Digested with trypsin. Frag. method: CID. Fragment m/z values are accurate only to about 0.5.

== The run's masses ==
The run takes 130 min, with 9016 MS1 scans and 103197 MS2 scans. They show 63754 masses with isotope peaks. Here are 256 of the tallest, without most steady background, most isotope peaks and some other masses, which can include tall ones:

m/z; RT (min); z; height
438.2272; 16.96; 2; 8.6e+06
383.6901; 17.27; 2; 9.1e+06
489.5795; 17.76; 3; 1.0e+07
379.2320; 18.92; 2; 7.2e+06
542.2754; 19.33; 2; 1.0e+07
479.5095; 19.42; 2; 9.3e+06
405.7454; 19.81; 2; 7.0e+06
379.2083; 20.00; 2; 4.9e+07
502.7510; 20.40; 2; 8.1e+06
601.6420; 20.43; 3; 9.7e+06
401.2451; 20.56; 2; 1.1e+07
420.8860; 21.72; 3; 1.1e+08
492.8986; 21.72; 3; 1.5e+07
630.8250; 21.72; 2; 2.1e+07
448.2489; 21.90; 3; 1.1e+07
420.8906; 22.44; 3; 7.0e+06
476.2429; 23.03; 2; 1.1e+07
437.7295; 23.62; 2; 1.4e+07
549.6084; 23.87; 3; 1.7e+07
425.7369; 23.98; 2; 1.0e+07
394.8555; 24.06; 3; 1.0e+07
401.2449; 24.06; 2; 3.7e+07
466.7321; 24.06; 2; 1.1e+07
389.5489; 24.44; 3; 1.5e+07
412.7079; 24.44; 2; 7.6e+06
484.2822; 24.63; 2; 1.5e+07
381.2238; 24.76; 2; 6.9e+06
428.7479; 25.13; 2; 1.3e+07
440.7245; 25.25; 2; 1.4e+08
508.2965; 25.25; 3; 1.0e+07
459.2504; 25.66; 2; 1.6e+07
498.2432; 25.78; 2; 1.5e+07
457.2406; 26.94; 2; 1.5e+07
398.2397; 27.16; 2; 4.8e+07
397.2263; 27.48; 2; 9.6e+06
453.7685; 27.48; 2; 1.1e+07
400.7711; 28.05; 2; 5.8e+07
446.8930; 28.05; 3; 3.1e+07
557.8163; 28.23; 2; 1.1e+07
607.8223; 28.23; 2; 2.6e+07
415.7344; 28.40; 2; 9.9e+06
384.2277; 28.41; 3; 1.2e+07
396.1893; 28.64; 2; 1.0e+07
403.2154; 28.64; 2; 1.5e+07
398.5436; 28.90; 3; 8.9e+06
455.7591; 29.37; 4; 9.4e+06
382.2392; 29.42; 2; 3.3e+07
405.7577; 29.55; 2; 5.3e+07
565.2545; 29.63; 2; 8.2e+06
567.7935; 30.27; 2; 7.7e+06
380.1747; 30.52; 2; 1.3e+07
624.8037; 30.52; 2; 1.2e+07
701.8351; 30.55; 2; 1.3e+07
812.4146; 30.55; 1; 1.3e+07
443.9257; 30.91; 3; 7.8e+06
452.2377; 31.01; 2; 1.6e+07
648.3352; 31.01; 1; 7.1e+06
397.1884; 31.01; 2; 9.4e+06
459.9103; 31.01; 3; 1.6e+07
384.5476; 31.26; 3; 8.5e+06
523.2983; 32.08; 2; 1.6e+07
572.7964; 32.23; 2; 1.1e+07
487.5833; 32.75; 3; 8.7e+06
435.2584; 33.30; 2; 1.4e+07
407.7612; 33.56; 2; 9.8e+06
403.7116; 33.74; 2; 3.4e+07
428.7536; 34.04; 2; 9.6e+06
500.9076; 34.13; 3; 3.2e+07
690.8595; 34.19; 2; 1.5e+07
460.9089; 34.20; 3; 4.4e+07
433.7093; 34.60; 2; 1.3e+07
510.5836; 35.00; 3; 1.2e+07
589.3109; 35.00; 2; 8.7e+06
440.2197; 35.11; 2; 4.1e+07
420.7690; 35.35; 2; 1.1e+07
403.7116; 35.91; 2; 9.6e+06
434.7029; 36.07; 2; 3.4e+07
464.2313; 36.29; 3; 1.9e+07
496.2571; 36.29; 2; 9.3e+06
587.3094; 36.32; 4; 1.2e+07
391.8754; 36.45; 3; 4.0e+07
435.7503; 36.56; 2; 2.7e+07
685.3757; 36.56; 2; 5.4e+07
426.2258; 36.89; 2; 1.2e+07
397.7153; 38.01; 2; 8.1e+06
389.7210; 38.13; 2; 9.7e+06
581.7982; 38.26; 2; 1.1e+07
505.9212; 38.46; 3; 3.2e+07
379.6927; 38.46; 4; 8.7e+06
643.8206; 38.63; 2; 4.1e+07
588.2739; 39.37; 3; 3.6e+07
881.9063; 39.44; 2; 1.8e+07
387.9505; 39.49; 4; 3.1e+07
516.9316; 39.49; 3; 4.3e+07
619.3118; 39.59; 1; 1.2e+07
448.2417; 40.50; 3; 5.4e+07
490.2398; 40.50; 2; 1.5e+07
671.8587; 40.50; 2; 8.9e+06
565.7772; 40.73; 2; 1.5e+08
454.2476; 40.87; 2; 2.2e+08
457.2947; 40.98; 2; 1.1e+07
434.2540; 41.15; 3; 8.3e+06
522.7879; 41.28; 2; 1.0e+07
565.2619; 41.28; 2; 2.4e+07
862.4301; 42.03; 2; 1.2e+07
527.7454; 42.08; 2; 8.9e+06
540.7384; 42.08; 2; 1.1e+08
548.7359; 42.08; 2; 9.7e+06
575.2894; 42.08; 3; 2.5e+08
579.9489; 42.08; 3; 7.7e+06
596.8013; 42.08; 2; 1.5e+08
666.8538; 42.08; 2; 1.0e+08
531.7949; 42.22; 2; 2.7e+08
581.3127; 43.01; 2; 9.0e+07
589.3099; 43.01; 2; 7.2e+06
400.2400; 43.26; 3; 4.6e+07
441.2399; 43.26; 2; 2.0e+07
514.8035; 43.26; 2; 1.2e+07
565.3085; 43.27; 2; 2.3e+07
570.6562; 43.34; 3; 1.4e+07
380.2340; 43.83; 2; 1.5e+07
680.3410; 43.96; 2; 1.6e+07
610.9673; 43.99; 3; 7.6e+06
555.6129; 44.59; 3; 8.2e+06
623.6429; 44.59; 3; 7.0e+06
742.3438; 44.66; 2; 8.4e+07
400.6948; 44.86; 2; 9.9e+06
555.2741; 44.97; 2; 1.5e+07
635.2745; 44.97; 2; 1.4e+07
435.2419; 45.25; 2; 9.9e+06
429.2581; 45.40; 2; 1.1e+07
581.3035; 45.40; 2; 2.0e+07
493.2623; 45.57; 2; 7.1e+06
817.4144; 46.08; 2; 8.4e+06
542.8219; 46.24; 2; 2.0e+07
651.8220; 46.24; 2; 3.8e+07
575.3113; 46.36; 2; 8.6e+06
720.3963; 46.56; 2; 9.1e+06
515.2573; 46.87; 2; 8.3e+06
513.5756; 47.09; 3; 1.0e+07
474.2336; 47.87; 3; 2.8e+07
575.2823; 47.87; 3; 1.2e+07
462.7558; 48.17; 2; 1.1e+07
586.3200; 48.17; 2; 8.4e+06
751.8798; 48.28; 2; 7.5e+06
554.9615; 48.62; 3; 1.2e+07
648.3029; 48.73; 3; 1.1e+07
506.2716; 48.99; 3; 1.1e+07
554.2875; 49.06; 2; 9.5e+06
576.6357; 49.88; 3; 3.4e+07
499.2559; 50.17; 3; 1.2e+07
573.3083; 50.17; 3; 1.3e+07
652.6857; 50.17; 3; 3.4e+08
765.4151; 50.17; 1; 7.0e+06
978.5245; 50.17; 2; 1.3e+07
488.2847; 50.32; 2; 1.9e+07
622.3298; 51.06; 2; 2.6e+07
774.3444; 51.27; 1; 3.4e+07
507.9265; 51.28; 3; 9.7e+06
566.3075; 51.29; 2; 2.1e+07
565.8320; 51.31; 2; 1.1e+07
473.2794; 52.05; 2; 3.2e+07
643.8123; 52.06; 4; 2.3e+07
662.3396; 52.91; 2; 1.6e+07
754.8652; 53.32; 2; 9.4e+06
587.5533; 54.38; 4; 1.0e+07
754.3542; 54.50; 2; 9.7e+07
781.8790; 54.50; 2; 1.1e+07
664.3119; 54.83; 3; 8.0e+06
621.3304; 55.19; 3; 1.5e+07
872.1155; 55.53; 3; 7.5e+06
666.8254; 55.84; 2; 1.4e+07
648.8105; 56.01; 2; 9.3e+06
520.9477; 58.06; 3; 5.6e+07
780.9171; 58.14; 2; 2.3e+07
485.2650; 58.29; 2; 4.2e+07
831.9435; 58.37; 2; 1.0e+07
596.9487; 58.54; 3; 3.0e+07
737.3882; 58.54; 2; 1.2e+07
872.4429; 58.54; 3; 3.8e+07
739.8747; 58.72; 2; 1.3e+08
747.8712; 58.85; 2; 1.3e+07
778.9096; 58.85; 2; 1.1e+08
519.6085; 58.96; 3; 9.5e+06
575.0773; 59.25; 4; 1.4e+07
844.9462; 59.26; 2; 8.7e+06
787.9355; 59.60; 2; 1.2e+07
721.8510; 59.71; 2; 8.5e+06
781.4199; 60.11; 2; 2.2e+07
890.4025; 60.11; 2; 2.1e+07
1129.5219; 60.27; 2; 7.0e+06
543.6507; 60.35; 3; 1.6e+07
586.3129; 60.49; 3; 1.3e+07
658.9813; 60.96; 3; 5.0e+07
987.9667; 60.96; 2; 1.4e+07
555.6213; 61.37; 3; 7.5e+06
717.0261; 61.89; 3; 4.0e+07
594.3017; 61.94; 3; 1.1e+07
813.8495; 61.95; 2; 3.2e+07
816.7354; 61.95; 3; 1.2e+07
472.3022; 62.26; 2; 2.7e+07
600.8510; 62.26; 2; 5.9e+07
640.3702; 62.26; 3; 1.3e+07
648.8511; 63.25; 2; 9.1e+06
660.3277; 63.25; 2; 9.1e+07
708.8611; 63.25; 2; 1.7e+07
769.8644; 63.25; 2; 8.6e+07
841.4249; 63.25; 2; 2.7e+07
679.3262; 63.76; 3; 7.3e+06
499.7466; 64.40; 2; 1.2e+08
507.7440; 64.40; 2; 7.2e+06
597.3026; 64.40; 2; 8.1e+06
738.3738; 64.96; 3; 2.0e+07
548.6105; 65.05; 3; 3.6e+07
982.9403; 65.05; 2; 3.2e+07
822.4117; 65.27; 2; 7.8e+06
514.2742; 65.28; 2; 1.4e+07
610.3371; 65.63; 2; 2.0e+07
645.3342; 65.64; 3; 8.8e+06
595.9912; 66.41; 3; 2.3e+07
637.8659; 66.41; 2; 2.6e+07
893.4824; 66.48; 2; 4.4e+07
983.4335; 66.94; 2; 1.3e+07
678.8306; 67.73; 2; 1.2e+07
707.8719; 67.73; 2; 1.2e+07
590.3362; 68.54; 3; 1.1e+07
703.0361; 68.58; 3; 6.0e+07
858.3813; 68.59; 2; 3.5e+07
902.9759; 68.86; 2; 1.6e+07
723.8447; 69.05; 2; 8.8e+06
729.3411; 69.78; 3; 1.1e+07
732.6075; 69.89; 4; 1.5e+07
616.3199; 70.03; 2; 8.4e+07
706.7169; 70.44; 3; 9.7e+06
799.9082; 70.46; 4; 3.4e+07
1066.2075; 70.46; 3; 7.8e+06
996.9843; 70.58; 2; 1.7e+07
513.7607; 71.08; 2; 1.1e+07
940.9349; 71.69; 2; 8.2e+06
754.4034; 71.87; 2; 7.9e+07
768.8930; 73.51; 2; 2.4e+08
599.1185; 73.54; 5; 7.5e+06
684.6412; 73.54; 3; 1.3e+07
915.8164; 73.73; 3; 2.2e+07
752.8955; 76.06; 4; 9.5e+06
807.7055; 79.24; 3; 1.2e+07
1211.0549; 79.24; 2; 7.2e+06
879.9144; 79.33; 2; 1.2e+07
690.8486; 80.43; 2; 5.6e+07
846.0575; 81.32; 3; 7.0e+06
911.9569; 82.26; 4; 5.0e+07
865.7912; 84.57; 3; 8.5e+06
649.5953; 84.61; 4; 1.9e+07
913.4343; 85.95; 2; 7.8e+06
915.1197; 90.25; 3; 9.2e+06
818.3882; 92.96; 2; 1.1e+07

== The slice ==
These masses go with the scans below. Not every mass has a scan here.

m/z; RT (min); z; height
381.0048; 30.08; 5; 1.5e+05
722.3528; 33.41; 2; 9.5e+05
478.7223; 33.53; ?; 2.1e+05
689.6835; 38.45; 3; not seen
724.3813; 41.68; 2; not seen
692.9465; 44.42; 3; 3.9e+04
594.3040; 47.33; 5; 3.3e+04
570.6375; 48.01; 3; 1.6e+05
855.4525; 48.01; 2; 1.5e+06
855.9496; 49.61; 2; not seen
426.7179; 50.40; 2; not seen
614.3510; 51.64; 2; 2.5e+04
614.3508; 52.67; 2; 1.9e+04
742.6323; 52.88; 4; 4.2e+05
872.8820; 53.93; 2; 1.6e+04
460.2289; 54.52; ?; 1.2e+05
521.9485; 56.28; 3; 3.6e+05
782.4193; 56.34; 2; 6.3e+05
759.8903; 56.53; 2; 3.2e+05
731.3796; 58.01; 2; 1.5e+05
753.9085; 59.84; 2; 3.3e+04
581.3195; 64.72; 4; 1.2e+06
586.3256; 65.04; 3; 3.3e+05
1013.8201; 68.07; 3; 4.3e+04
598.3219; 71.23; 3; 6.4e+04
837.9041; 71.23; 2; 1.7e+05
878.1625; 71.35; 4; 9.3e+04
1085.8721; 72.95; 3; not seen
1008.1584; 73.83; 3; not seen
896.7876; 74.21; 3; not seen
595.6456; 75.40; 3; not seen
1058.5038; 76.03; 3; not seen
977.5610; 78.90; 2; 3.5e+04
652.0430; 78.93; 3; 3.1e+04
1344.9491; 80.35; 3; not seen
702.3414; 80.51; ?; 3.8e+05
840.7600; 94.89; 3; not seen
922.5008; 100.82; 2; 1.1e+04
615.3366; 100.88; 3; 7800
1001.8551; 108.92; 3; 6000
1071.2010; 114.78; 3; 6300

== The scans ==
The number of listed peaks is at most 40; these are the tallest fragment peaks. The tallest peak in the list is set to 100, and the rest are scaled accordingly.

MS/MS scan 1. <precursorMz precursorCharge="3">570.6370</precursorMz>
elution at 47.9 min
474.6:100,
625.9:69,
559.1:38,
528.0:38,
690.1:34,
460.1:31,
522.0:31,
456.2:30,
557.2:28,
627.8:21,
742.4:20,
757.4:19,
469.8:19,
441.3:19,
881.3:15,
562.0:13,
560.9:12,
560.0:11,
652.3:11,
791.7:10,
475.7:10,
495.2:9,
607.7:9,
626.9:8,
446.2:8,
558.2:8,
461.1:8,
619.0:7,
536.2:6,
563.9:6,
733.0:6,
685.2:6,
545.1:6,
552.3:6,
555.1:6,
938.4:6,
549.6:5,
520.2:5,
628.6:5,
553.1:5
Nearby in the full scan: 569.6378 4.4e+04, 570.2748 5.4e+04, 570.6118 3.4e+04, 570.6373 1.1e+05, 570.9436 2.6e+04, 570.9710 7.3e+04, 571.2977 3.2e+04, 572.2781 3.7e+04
Candidate: GAPAYNPTGPQVTPLAR (99%)
Assigned peaks: 441.3 (y8++); 456.2 (y4); 460.1 (b5); 461.1 (b5 13C); 469.8 (y9++); 520.2 (y10++); 528.0 (b11++); 557.2 (y5); 558.2 (y5 13C); 625.9 (y12++); 627.8 (b13++); 733.0 (b15++); 791.7 (y15++); 881.3 (y8); 938.4 (y9)

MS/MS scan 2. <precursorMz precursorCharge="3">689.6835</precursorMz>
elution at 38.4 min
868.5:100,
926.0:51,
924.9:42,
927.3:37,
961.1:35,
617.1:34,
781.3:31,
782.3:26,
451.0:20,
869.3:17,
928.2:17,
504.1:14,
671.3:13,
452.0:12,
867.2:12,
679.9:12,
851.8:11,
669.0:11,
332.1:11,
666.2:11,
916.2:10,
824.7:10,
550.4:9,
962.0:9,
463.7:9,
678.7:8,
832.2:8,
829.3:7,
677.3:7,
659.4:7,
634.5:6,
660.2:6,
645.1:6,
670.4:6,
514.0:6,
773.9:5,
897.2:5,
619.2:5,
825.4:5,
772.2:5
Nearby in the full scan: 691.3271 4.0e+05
Candidate: AFLSSPEHVNRPIN[Deamidated]GN[Deamidated]GKQ (85%)
Assigned peaks: 332.1 (y3 or b3); 504.1 (y5); 550.4 (y10++ or y15+++); 617.1 (y17+++); 619.2 (y6); 666.2 (y18+++); 781.3 (y14++); 824.7 (y15++); 829.3 (y8); 868.5 (y16++ or b16++); 897.2 (b17++); 924.9 (y17++); 961.1 (b18++)

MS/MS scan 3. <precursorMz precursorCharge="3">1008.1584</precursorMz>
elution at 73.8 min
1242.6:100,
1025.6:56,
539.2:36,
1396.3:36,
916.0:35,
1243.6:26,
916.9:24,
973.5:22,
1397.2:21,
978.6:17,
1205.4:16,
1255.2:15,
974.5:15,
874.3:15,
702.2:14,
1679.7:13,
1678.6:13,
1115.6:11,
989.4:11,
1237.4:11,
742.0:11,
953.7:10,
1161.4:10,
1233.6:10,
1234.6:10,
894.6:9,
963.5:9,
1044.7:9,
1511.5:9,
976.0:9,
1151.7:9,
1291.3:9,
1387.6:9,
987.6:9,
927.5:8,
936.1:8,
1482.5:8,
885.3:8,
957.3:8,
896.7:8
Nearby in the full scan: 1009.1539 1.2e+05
Candidate: SGDAAIVEMVPGKPMC[Carbamidomethyl]VESFSQYPPLGR (90%)
Assigned peaks: 539.2 (y5); 702.2 (y6); 874.3 (b9); 916.0 (y25-H2O+++ or y25-NH3+++); 927.5 (b18-H2O++); 936.1 (b18++); 1025.6 (y18++); 1161.4 (b22++); 1205.4 (y21++); 1233.6 (b23-H2O++); 1237.4 (b13-H2O); 1242.6 (b23++); 1291.3 (b24++); 1387.6 (b26-NH3++ or b26-H2O++); 1396.3 (b26++)

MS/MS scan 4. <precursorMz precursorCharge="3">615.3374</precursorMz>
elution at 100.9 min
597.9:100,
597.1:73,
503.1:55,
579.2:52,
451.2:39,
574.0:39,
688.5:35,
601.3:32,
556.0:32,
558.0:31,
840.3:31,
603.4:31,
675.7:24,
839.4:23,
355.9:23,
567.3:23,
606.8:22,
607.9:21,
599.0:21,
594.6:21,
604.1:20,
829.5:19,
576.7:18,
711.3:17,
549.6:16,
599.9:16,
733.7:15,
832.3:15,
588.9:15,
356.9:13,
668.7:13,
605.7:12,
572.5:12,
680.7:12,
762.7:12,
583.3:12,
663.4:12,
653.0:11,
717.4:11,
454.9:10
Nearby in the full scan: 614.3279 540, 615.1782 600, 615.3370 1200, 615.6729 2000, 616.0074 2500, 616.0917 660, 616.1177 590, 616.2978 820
Candidate: TSTFALTIAVGALFFER (90%)
Assigned peaks: 451.2 (y3); 503.1 (b10++); 567.3 (b12++); 597.9 (y4); 599.0 (y4 13C); 668.7 (y12++); 688.5 (b14-H2O++); 711.3 (y5); 839.4 (y7)

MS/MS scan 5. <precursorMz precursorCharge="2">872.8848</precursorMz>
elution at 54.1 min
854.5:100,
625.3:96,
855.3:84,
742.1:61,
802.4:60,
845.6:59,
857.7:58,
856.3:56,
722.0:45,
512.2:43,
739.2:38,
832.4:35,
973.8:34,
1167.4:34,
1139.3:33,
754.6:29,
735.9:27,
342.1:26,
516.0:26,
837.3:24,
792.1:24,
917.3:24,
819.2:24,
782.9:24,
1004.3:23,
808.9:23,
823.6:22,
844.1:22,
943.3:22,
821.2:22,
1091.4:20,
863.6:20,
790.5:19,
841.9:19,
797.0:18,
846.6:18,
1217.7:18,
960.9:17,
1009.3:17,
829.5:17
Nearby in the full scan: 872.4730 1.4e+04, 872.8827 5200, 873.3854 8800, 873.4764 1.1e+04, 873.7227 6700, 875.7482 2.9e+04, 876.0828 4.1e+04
Candidate: ADN[Deamidated]FEYSDPVDGSISK (80%)
Assigned peaks: 802.4 (y8); 837.3 (y15++); 863.6 (parent-H2O++); 917.3 (y9); 943.3 (b8); 1004.3 (y10); 1139.3 (b10); 1167.4 (y11)

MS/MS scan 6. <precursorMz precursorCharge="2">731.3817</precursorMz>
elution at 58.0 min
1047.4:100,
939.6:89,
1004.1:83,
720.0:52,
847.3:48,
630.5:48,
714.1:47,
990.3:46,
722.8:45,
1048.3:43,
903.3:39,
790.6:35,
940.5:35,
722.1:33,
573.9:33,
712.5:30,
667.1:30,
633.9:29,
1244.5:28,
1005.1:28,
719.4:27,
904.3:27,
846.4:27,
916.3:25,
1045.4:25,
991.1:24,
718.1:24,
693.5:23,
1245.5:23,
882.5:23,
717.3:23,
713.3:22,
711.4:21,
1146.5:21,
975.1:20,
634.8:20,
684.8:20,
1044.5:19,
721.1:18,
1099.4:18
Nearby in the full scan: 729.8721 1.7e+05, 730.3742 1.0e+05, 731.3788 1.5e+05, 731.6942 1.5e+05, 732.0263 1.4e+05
Candidate: VCIVGSGNWGSAIAK (99%)
Assigned peaks: 573.9 (y12++); 630.5 (y13++); 722.1 (parent-H2O++); 846.4 (y8); 903.3 (y9); 904.3 (y9 13C); 916.3 (b9); 990.3 (y10); 991.1 (y10 13C); 1047.4 (y11); 1048.3 (y11 13C); 1146.5 (y12); 1244.5 (b13); 1245.5 (b13 13C)

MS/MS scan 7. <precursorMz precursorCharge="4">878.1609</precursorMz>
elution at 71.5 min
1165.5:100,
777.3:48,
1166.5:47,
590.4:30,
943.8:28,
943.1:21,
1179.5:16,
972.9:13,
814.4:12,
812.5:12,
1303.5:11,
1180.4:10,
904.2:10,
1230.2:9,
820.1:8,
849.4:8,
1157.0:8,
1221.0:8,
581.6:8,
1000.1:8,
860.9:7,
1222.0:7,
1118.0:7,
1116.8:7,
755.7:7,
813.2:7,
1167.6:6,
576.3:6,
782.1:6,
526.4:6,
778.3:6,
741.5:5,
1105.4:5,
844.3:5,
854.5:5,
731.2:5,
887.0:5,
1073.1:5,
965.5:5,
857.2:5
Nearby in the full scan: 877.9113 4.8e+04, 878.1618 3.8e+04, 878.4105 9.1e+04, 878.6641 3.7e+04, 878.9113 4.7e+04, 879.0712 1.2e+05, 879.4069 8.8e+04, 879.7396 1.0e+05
Candidate: FRC[Carbamidomethyl]PETLFQPSFIGMESAGIHETTYN[Deamidated]SIM[Oxidation]K as its M+1 isotope (90%)
Assigned peaks: 526.4 (b8++); 590.4 (b9++); 741.5 (y13++); 777.3 (y21+++); 812.5 (b13++); 820.1 (y22+++); 849.4 (y15++); 904.2 (b7); 943.8 (y17++); 1000.1 (y18++); 1157.0 (y21-H2O++ or y21-NH3++); 1165.5 (y21++); 1179.5 (b9); 1180.4 (b9 13C); 1303.5 (y23++)

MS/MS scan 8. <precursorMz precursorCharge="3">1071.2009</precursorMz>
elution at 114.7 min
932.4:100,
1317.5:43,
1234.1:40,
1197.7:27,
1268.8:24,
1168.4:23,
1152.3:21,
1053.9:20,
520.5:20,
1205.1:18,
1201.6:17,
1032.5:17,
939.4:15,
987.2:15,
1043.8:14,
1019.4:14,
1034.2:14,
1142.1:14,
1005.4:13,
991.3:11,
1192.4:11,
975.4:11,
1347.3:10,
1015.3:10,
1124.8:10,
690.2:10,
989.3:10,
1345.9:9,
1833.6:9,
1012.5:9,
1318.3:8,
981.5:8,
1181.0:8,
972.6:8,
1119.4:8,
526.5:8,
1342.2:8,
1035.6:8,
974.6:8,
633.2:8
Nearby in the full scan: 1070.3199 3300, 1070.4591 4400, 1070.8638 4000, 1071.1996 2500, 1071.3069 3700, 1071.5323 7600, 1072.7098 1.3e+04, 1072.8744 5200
Candidate: SVC[Carbamidomethyl]ETVLMDFDALVQAQTGLGTAAVIVMDR as its M+1 isotope (35%); alternatively SVC[Carbamidomethyl]ETVLMDFDALVQ[Deamidated]AQTGLGTAAVIVMDR (10%); alternatively SVC[Carbamidomethyl]ETVLMDFDALVQAQ[Deamidated]TGLGTAAVIVMDR (10%)
Assigned peaks for the first candidate: 633.2 (y5); 975.4 (y9); 1005.4 (b18++); 1015.3 (y20++); 1032.5 (y10); 1035.6 (b9); 1205.1 (b23++); 1317.5 (y25++)

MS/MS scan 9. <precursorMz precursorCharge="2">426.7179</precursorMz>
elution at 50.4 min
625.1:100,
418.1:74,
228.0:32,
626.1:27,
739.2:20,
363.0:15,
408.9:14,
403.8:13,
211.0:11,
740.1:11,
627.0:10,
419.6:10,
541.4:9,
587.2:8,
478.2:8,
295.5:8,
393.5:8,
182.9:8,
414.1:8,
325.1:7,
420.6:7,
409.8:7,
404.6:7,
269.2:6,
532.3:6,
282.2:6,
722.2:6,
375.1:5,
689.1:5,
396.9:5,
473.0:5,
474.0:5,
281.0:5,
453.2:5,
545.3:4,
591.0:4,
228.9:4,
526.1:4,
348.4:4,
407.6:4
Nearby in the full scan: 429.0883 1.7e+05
Candidate: LNFDLCK (95%)
Assigned peaks: 211.0 (b2-NH3); 228.0 (b2); 363.0 (y3); 375.1 (b3); 473.0 (b4-NH3); 478.2 (y4); 625.1 (y5); 626.1 (y5 13C); 689.1 (b6-NH3); 722.2 (y6-NH3); 739.2 (y6); 740.1 (y6 13C)

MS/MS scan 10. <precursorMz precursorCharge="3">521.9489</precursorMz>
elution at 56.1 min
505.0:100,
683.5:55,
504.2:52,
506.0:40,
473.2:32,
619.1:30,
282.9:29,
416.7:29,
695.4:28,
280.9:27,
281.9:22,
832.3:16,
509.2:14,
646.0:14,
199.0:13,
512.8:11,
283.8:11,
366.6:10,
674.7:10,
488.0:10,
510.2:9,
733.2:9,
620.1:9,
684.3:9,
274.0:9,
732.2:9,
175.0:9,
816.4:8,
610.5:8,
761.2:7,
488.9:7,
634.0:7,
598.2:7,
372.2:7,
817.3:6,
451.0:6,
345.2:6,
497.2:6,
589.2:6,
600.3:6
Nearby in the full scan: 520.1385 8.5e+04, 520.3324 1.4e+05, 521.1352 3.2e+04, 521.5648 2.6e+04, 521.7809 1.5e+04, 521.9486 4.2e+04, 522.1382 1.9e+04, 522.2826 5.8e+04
Candidate: VVVAGYTAALNC[Carbamidomethyl]AVR (99%)
Assigned peaks: 175.0 (y1); 199.0 (b2); 274.0 (y2); 345.2 (y3); 366.6 (y6++); 372.2 (b8-H2O++); 416.7 (b9++); 473.2 (b10++); 488.0 (y9++ or y4-NH3); 505.0 (y4); 506.0 (y4 13C); 589.2 (b6); 598.2 (y11++); 610.5 (b12++); 619.1 (y5); 620.1 (y5 13C); 634.0 (y12++); 646.0 (b13++); 674.7 (y13-NH3++ or y13-H2O++); 683.5 (y13++); 695.4 (b14++); 732.2 (y6); 733.2 (y14++); 761.2 (b8); 832.3 (b9)

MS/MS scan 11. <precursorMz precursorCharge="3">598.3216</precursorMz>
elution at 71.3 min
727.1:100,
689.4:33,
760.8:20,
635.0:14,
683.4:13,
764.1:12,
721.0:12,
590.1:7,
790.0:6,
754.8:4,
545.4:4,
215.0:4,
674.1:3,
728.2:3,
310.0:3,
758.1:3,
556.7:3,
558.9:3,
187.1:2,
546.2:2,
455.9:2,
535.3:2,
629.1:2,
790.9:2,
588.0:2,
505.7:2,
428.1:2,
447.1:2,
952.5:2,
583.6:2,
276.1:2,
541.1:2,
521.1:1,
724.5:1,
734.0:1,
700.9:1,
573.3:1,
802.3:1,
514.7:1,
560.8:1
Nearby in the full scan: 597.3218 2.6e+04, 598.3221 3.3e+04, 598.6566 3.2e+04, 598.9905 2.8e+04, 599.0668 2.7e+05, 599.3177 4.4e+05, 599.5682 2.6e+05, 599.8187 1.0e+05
Candidate: TIYTAPLDMLQVTQAK (45%); alternatively TIYTAPLDMIQVTQAK (45%)
Leucine and isoleucine cannot be told apart here.
Assigned peaks for the first candidate: 187.1 (a2); 215.0 (b2); 790.0 (y14++)

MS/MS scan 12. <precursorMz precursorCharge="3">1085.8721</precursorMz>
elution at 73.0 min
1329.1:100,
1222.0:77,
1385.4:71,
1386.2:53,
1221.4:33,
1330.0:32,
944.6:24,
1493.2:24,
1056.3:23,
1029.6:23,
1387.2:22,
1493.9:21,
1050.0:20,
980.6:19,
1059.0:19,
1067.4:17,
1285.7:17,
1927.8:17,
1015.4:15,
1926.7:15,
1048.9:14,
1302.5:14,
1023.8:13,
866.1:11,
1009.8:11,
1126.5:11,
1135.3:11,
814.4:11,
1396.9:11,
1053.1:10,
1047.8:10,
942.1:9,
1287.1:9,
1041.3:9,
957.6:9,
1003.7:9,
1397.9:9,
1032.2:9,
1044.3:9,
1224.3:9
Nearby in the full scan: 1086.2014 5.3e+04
Candidate: AAQSQLSQGDLVVAIDGVNTDTMTHLEAQN[Deamidated]K (35%); alternatively AAQSQLSQGDLVVAIDGVNTDTMTHLEAQ[Deamidated]NK (25%); alternatively AAQSQLSQGDLVVAIDGVN[Deamidated]TDTMTHLEAQNK (20%); alternatively AAQSQLSQGDLVVAIDGVNTDTMTHLEAQNK as its M+1 isotope (5%)
Assigned peaks for the first candidate: 814.4 (b8); 944.6 (y17++); 1029.6 (y19++); 1222.0 (y23++); 1285.7 (y24++); 1329.1 (y25++); 1385.4 (y26++); 1493.2 (y28++)

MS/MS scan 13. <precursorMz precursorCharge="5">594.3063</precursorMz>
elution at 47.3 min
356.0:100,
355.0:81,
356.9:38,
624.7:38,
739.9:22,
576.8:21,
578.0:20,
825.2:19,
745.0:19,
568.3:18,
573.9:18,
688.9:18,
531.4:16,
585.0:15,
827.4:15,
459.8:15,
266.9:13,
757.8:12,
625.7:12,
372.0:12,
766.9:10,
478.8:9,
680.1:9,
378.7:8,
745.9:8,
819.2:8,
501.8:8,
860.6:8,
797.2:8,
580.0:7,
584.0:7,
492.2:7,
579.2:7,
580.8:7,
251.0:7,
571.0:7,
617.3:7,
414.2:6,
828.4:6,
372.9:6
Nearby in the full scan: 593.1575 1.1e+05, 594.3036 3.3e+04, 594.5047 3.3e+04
Candidate: KALQEAHQQTLDDLQAEEDKVNTLTK as its M+1 isotope (35%); alternatively KALQEAHQQTLDDLQAEEDKVN[Deamidated]TLTK (10%); alternatively KALQEAHQQTLDDLQ[Deamidated]AEEDKVNTLTK (5%)
Assigned peaks for the first candidate: 459.8 (y8++); 531.4 (b14+++); 624.7 (b11++ or y11++); 739.9 (b13++); 745.0 (y13++)

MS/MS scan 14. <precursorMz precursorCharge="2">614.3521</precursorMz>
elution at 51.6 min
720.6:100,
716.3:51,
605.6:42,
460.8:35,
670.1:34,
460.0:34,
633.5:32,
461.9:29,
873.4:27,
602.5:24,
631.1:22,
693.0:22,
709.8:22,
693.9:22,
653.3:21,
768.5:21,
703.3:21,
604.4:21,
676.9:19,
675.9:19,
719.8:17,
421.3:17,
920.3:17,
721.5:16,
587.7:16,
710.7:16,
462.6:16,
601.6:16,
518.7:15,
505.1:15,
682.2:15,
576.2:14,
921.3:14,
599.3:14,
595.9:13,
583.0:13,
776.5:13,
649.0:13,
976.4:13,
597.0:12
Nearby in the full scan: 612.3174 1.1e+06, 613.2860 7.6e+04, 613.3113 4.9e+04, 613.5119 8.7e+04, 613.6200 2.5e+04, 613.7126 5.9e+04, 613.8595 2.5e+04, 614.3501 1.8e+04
Candidate: unassigned

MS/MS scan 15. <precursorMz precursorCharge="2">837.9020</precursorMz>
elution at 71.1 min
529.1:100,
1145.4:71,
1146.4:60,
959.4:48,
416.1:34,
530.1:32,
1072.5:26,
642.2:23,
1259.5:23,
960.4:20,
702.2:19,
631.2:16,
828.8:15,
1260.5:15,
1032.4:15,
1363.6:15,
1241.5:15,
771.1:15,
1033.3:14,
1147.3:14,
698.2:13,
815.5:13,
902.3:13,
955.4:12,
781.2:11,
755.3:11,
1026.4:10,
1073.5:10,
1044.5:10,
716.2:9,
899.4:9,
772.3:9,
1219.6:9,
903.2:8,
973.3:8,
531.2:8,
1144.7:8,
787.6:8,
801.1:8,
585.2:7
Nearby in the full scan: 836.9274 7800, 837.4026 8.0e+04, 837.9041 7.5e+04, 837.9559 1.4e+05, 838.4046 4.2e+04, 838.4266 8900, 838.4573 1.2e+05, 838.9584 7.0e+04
Candidate: no confident match

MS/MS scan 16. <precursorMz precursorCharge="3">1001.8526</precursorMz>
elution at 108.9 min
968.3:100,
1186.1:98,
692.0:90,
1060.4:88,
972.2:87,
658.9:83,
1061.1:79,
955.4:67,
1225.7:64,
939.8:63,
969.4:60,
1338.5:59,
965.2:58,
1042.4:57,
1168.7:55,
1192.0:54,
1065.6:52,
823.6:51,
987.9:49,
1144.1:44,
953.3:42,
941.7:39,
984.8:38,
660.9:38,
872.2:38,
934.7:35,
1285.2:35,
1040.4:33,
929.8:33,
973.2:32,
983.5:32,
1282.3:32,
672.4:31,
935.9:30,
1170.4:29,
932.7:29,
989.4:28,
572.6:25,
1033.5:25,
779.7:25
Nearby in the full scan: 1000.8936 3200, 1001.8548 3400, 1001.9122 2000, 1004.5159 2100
Candidate: DLVILLYETALLSSGFSLEDPQTHANR as its M+1 isotope (30%); alternatively DLVILLYETALLSSGFSLEDPQTHAN[Deamidated]R (10%); alternatively DLVILLYETALLSSGFSLEDPQ[Deamidated]THANR (10%)
Assigned peaks for the first candidate: 779.7 (y21+++ or y14++); 823.6 (y7); 972.2 (y18++); 1033.5 (b19++); 1168.7 (y21++); 1338.5 (y24++)

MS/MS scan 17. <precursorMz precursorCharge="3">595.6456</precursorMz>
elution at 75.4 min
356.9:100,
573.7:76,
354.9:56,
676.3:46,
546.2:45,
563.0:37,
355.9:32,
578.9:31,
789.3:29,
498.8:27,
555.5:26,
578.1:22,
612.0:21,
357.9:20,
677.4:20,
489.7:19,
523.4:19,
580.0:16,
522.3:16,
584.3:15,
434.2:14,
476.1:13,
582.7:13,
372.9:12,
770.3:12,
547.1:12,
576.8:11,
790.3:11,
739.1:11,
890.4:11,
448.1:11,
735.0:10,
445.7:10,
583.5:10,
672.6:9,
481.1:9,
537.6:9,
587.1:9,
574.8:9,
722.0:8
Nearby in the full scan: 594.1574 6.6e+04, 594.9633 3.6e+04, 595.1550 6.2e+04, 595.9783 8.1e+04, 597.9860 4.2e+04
Candidate: N[Deamidated]GGLGHMNITLLSDITK (80%)
Assigned peaks: 445.7 (y8++); 448.1 (b9++); 476.1 (y4); 489.7 (b10-H2O++); 498.8 (b10++); 546.2 (b11-H2O++ or y5-NH3); 555.5 (b11++); 563.0 (y5); 612.0 (b12++); 676.3 (y6); 677.4 (y6 13C); 722.0 (y13++); 789.3 (y7); 790.3 (y7 13C); 890.4 (y8)

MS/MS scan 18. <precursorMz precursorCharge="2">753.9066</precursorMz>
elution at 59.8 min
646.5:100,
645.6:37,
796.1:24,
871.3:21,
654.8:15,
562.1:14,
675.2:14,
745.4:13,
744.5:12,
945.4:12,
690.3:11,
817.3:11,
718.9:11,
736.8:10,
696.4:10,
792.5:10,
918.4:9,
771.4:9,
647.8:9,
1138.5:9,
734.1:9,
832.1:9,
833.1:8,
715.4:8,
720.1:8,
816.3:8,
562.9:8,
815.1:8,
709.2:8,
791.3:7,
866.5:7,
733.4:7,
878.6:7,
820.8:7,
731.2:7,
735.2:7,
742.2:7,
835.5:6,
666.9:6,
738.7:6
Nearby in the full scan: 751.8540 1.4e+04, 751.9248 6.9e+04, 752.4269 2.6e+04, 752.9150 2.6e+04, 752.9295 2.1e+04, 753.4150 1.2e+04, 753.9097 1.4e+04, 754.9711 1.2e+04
Relative to scan 10, the neutral mass is about 57.03 Da lighter. Moved by the same mass, divided by the ion's charge: that scan's y5 to 562.1, y6 to 675.2, y13++ to 654.8.
Candidate: VVVAGYTAALNCAVR (70%)
Assigned peaks: 562.1 (y5); 654.8 (y13++); 675.2 (y6); 690.3 (b7); 817.3 (y8); 918.4 (y9); 945.4 (b10); 1138.5 (y11)

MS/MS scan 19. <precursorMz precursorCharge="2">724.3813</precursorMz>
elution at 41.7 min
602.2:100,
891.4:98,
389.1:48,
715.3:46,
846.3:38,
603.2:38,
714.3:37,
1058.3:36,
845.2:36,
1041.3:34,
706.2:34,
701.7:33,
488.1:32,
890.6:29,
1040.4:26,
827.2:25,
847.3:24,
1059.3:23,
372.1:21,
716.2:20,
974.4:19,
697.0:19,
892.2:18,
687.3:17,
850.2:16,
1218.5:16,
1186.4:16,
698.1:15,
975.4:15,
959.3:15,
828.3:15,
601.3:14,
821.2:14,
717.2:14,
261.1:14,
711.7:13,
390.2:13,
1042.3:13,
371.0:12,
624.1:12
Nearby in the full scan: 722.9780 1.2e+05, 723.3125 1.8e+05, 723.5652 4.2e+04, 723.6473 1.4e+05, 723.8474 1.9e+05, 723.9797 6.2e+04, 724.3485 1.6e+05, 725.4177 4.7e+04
Candidate: GSRSTIKDNINDK (90%)
Assigned peaks: 371.0 (b4-NH3); 602.2 (b6); 715.3 (parent-H2O++); 827.2 (b8-H2O); 828.3 (b8-H2O 13C); 845.2 (b8); 846.3 (y7); 847.3 (y7 13C); 959.3 (b9 or y8); 1186.4 (b11)

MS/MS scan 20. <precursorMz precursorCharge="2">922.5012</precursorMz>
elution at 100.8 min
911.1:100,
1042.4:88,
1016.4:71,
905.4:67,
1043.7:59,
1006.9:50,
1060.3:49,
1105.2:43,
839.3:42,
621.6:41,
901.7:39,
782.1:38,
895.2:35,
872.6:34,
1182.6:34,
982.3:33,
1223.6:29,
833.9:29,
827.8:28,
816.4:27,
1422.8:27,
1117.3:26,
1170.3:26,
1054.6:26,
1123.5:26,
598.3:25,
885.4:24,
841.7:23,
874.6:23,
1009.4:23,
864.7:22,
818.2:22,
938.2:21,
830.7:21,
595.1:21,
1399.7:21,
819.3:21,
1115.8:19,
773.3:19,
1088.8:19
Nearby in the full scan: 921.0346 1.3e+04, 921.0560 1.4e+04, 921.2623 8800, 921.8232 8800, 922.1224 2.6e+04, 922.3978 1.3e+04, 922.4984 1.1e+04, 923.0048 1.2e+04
Candidate: TSTFALTIAVGALFFER (90%)
Assigned peaks: 598.3 (y4); 782.1 (y6); 839.3 (y7); 1009.4 (y9); 1223.6 (y11)

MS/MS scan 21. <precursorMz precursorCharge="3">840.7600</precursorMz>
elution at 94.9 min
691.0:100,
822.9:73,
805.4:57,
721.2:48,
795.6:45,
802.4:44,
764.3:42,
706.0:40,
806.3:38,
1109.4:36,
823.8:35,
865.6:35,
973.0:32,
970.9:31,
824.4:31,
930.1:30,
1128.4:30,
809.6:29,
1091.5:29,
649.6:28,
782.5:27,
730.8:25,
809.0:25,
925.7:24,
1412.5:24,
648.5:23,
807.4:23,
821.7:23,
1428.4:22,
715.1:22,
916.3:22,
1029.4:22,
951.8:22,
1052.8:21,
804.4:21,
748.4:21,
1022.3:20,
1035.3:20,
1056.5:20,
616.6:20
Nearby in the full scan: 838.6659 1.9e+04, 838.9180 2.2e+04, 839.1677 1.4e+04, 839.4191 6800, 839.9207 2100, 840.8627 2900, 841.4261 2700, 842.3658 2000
Candidate: TGILMLNMGGPETLGEVQDFLQR as its M+1 isotope (45%)
Assigned peaks: 649.6 (b13-H2O++); 706.0 (b14-H2O++); 715.1 (b14++); 1052.8 (b20++); 1091.5 (y9); 1109.4 (b21++)

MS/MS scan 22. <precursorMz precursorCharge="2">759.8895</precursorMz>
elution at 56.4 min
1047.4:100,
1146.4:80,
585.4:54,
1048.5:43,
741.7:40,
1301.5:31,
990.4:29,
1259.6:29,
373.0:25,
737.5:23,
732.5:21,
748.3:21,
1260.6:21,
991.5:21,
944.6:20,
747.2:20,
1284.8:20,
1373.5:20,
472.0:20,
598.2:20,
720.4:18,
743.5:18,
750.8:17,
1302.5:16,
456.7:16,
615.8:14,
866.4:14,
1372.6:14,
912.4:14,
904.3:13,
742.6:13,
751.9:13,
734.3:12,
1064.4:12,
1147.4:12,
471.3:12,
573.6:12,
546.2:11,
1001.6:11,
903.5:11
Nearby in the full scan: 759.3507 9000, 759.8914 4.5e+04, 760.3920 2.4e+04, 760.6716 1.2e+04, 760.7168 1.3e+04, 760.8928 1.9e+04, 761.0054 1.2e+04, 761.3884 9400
Against scan 6, the neutral mass is about 57.02 Da heavier. Recurring here: that scan's y9, y10, y11, y12 and y12++. Shifted by that mass: scan 6's b13 to 1301.5.
Candidate: VC[Carbamidomethyl]IVGSGNWGSAIAK (99%)
Assigned peaks: 373.0 (b3); 472.0 (b4); 546.2 (y6); 573.6 (y12++); 598.2 (b6-H2O); 732.5 (y7); 750.8 (parent-H2O++); 903.5 (y9); 990.4 (y10); 991.5 (y10 13C); 1047.4 (y11); 1048.5 (y11 13C); 1146.4 (y12); 1147.4 (y12 13C); 1259.6 (y13); 1260.6 (y13 13C); 1301.5 (b13); 1302.5 (b13 13C); 1372.6 (b14)

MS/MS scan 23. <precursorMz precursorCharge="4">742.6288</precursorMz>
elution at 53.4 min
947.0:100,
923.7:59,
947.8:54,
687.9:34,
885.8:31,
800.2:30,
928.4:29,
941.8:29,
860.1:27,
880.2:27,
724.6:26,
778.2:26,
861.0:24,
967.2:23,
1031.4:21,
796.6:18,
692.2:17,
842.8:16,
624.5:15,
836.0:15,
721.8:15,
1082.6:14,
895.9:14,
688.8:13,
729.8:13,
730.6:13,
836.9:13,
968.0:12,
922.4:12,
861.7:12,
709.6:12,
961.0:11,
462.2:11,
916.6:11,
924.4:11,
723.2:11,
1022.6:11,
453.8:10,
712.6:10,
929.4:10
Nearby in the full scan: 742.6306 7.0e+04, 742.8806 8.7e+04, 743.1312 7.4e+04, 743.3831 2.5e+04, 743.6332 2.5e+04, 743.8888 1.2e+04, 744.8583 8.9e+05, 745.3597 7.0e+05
Candidate: KALQEAHQQ[Deamidated]TLDDLQAEEDKVNTLTK (35%); alternatively KALQEAHQQTLDDLQ[Deamidated]AEEDKVNTLTK (30%); alternatively KALQEAHQQTLDDLQAEEDKVN[Deamidated]TLTK (10%); alternatively KALQEAHQ[Deamidated]QTLDDLQAEEDKVNTLTK (10%)
The doubt is over which residue is modified.
Assigned peaks for the first candidate: 453.8 (b8++); 462.2 (y4); 778.2 (b7); 800.2 (y21+++); 860.1 (y15++); 885.8 (y23+++); 916.6 (y16++); 923.7 (y24+++); 961.0 (b17++); 967.2 (y17++)

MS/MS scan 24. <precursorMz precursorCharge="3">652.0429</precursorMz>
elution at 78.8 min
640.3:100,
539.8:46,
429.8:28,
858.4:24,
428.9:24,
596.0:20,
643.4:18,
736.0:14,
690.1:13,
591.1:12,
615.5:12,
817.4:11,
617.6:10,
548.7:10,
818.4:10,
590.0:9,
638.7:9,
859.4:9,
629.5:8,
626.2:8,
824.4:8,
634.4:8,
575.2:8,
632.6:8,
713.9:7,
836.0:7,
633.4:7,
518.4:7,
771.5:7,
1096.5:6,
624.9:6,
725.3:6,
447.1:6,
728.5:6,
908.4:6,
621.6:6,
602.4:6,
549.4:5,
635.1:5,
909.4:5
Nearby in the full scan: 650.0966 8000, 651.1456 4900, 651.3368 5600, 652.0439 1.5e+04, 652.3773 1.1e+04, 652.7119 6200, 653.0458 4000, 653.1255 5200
Candidate: LVIGQNGILSTPAVSCIIR (85%)
Assigned peaks: 429.8 (y8++); 539.8 (b11-H2O++); 548.7 (b11++); 591.1 (y5); 690.1 (y6); 858.4 (y8); 859.4 (y8 13C); 908.4 (b9); 1096.5 (b11)

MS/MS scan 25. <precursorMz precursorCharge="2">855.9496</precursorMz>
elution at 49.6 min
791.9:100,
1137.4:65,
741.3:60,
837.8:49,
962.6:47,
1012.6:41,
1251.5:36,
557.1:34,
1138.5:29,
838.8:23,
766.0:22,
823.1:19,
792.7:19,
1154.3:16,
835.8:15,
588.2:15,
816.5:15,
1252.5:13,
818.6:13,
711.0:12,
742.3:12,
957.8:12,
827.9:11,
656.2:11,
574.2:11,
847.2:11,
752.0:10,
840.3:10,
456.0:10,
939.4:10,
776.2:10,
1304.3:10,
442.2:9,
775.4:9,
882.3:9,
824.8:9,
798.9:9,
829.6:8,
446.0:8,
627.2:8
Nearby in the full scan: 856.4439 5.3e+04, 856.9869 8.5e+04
Candidate: GAPAYNPTGPQ[Deamidated]VTPLAR (85%)
Assigned peaks: 456.0 (y4); 557.1 (y5 or b6-NH3); 574.2 (b6); 656.2 (y6); 791.9 (y15++); 882.3 (y8); 939.4 (y9); 1137.4 (y11); 1138.5 (y11 13C); 1154.3 (b12); 1251.5 (y12); 1252.5 (y12 13C)

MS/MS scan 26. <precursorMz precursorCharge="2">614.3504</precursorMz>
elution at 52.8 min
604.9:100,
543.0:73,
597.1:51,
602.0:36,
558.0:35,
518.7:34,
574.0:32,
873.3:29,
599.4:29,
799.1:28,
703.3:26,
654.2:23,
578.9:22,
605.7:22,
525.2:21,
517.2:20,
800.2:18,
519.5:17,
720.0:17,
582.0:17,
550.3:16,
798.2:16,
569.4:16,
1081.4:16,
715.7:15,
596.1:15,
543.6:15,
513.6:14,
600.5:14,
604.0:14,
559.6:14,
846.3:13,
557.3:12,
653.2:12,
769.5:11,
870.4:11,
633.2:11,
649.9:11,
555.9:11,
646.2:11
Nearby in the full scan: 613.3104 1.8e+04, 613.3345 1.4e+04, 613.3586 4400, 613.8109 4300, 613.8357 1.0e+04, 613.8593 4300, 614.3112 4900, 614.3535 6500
Candidate: GAILGIQ[Deamidated]GEIQK (85%); alternatively GAILGIQGEIQ[Deamidated]K (10%)
The doubt is over which residue is modified.
Assigned peaks for the first candidate: 517.2 (y4); 525.2 (b6); 550.3 (y10++); 574.0 (y5); 604.9 (parent-H2O++); 654.2 (b7); 703.3 (y6); 873.3 (y8); 1081.4 (b11)

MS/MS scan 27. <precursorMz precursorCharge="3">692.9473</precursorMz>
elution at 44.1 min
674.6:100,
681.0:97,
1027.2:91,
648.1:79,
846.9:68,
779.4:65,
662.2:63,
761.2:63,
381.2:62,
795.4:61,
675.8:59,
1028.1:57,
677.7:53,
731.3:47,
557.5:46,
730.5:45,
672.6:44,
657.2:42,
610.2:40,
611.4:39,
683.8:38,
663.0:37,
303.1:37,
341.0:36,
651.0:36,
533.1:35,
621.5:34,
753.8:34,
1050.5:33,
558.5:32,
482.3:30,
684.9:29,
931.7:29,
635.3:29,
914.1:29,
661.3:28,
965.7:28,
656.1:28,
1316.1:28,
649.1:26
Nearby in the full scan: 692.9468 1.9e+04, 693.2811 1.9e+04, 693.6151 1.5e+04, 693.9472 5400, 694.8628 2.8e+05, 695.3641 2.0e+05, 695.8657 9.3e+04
Candidate: C[Carbamidomethyl]SQ[Ammonia-loss]EEHC[Carbamidomethyl]LSSDLDDDRK (75%)
Assigned peaks: 303.1 (y2); 381.2 (y6++); 482.3 (y8++); 533.1 (y4); 557.5 (b9++); 648.1 (y5); 649.1 (y5 13C); 662.2 (y11++); 731.3 (y12++); 761.2 (y6); 795.4 (y13++); 914.1 (b7); 965.7 (b16++); 1027.2 (b8); 1028.1 (b8 13C); 1050.5 (y9); 1316.1 (b11)

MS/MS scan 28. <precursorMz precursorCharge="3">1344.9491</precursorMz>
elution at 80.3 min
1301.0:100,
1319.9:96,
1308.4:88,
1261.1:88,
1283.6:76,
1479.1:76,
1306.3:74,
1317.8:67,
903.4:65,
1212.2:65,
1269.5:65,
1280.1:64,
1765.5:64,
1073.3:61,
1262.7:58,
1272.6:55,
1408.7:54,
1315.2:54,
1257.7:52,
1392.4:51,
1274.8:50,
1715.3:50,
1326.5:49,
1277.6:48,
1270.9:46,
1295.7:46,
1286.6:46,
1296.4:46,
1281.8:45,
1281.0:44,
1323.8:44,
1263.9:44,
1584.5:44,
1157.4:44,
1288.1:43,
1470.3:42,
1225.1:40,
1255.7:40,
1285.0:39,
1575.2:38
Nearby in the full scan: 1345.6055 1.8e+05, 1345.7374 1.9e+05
Candidate: not identified

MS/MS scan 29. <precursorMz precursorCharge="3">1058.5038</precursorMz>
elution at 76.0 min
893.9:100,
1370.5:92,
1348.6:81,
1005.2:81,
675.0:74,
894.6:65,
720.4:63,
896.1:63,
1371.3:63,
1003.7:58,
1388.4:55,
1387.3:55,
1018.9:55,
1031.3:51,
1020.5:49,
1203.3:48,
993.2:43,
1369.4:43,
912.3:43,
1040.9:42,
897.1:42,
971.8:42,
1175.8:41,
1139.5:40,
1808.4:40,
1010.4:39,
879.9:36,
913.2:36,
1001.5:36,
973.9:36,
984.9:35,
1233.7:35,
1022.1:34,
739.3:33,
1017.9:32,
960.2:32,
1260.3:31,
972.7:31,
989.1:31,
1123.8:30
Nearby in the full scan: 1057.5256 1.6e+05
Candidate: none found

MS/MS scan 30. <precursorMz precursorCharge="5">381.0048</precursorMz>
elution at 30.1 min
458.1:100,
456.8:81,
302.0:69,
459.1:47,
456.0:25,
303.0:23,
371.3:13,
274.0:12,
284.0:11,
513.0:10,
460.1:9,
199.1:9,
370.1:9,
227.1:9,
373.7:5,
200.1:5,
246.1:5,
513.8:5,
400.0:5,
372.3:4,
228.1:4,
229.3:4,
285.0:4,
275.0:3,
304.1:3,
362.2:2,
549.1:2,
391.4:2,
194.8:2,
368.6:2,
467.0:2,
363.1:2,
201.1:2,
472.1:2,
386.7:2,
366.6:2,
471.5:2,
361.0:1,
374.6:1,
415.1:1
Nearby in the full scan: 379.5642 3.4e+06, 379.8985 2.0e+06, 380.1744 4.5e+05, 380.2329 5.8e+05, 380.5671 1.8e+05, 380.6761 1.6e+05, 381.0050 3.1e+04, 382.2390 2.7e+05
Candidate: none found

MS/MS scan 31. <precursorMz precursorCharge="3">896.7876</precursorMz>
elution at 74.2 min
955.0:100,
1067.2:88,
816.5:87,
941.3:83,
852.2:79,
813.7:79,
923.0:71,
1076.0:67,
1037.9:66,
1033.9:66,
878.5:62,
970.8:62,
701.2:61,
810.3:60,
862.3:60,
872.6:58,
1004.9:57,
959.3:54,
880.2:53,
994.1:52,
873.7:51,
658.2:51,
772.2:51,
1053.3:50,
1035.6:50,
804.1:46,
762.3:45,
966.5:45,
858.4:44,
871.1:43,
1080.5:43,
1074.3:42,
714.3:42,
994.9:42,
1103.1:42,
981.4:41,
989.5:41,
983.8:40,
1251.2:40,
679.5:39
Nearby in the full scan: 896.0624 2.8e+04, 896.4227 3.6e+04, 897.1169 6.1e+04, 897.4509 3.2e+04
Candidate: GEAGAVGAPGSAGASGPGGLPGERGAAGIPGGK as its M+1 isotope (40%)
Assigned peaks: 989.5 (y24++); 1037.9 (y25++); 1080.5 (b27++); 1251.2 (y31++)

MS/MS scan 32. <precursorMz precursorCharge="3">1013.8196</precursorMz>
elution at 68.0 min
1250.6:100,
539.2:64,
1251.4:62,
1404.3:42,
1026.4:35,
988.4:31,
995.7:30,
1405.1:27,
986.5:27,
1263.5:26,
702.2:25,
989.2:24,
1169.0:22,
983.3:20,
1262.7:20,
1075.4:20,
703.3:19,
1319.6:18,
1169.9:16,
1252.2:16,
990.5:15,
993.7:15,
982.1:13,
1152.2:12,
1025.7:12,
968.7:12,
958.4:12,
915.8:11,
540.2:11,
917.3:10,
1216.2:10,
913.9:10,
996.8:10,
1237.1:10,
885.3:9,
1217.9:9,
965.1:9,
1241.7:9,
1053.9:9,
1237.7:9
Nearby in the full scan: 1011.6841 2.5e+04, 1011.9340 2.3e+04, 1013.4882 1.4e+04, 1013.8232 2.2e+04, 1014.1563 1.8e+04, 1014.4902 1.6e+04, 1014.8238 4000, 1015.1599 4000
Candidate: SGDAAIVEM[Oxidation]VPGKPMC[Carbamidomethyl]VESFSQYPPLGR as its M+1 isotope (80%)
Assigned peaks: 539.2 (y5); 540.2 (y5 13C); 702.2 (y6); 917.3 (y8); 988.4 (b19++); 1025.7 (y18++); 1075.4 (y19++); 1169.0 (b22++); 1250.6 (b23++); 1262.7 (y22++); 1263.5 (y11-NH3); 1319.6 (y23++); 1404.3 (b26++)

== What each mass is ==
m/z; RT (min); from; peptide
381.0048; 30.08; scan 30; unknown
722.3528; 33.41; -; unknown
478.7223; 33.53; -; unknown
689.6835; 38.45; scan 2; AFLSSPEHVNRPIN[Deamidated]GN[Deamidated]GKQ
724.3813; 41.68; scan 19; GSRSTIKDNINDK
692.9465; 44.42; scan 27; C[Carbamidomethyl]SQ[Ammonia-loss]EEHC[Carbamidomethyl]LSSDLDDDRK (uncertain)
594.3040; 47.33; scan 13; KALQEAHQQTLDDLQAEEDKVNTLTK as its M+1 isotope (only a guess)
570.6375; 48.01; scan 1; GAPAYNPTGPQVTPLAR
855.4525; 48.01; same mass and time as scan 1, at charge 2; GAPAYNPTGPQVTPLAR
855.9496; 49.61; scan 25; GAPAYNPTGPQ[Deamidated]VTPLAR
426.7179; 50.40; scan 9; LNFDLCK
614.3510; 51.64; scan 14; unknown
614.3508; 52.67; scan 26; GAILGIQ[Deamidated]GEIQK (site uncertain)
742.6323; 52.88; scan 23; KALQEAHQQ[Deamidated]TLDDLQAEEDKVNTLTK (site uncertain)
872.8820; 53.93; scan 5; ADN[Deamidated]FEYSDPVDGSISK (uncertain)
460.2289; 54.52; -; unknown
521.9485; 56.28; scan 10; VVVAGYTAALNC[Carbamidomethyl]AVR
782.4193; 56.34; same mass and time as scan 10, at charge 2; VVVAGYTAALNC[Carbamidomethyl]AVR
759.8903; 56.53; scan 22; VC[Carbamidomethyl]IVGSGNWGSAIAK
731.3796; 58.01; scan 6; VCIVGSGNWGSAIAK
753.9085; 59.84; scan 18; VVVAGYTAALNCAVR (uncertain)
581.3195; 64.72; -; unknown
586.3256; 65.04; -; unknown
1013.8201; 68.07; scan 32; SGDAAIVEM[Oxidation]VPGKPMC[Carbamidomethyl]VESFSQYPPLGR as its M+1 isotope (uncertain)
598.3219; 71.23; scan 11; TIYTAPLDMLQVTQAK (I or L uncertain)
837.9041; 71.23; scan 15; unknown
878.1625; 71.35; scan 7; FRC[Carbamidomethyl]PETLFQPSFIGMESAGIHETTYN[Deamidated]SIM[Oxidation]K as its M+1 isotope
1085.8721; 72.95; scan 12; AAQSQLSQGDLVVAIDGVNTDTMTHLEAQN[Deamidated]K (modification uncertain)
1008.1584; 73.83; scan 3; SGDAAIVEMVPGKPMC[Carbamidomethyl]VESFSQYPPLGR
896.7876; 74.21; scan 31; GEAGAVGAPGSAGASGPGGLPGERGAAGIPGGK as its M+1 isotope (only a guess)
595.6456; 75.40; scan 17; N[Deamidated]GGLGHMNITLLSDITK (uncertain)
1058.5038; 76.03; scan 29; unknown
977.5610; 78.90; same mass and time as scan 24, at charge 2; LVIGQNGILSTPAVSCIIR
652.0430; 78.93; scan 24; LVIGQNGILSTPAVSCIIR
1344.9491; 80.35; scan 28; unknown
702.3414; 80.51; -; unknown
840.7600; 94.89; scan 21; TGILMLNMGGPETLGEVQDFLQR as its M+1 isotope (only a guess)
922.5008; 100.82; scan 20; TSTFALTIAVGALFFER
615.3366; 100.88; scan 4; TSTFALTIAVGALFFER
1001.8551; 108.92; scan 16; DLVILLYETALLSSGFSLEDPQTHANR as its M+1 isotope (only a guess)
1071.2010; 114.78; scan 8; SVC[Carbamidomethyl]ETVLMDFDALVQAQTGLGTAAVIVMDR as its M+1 isotope (only a guess)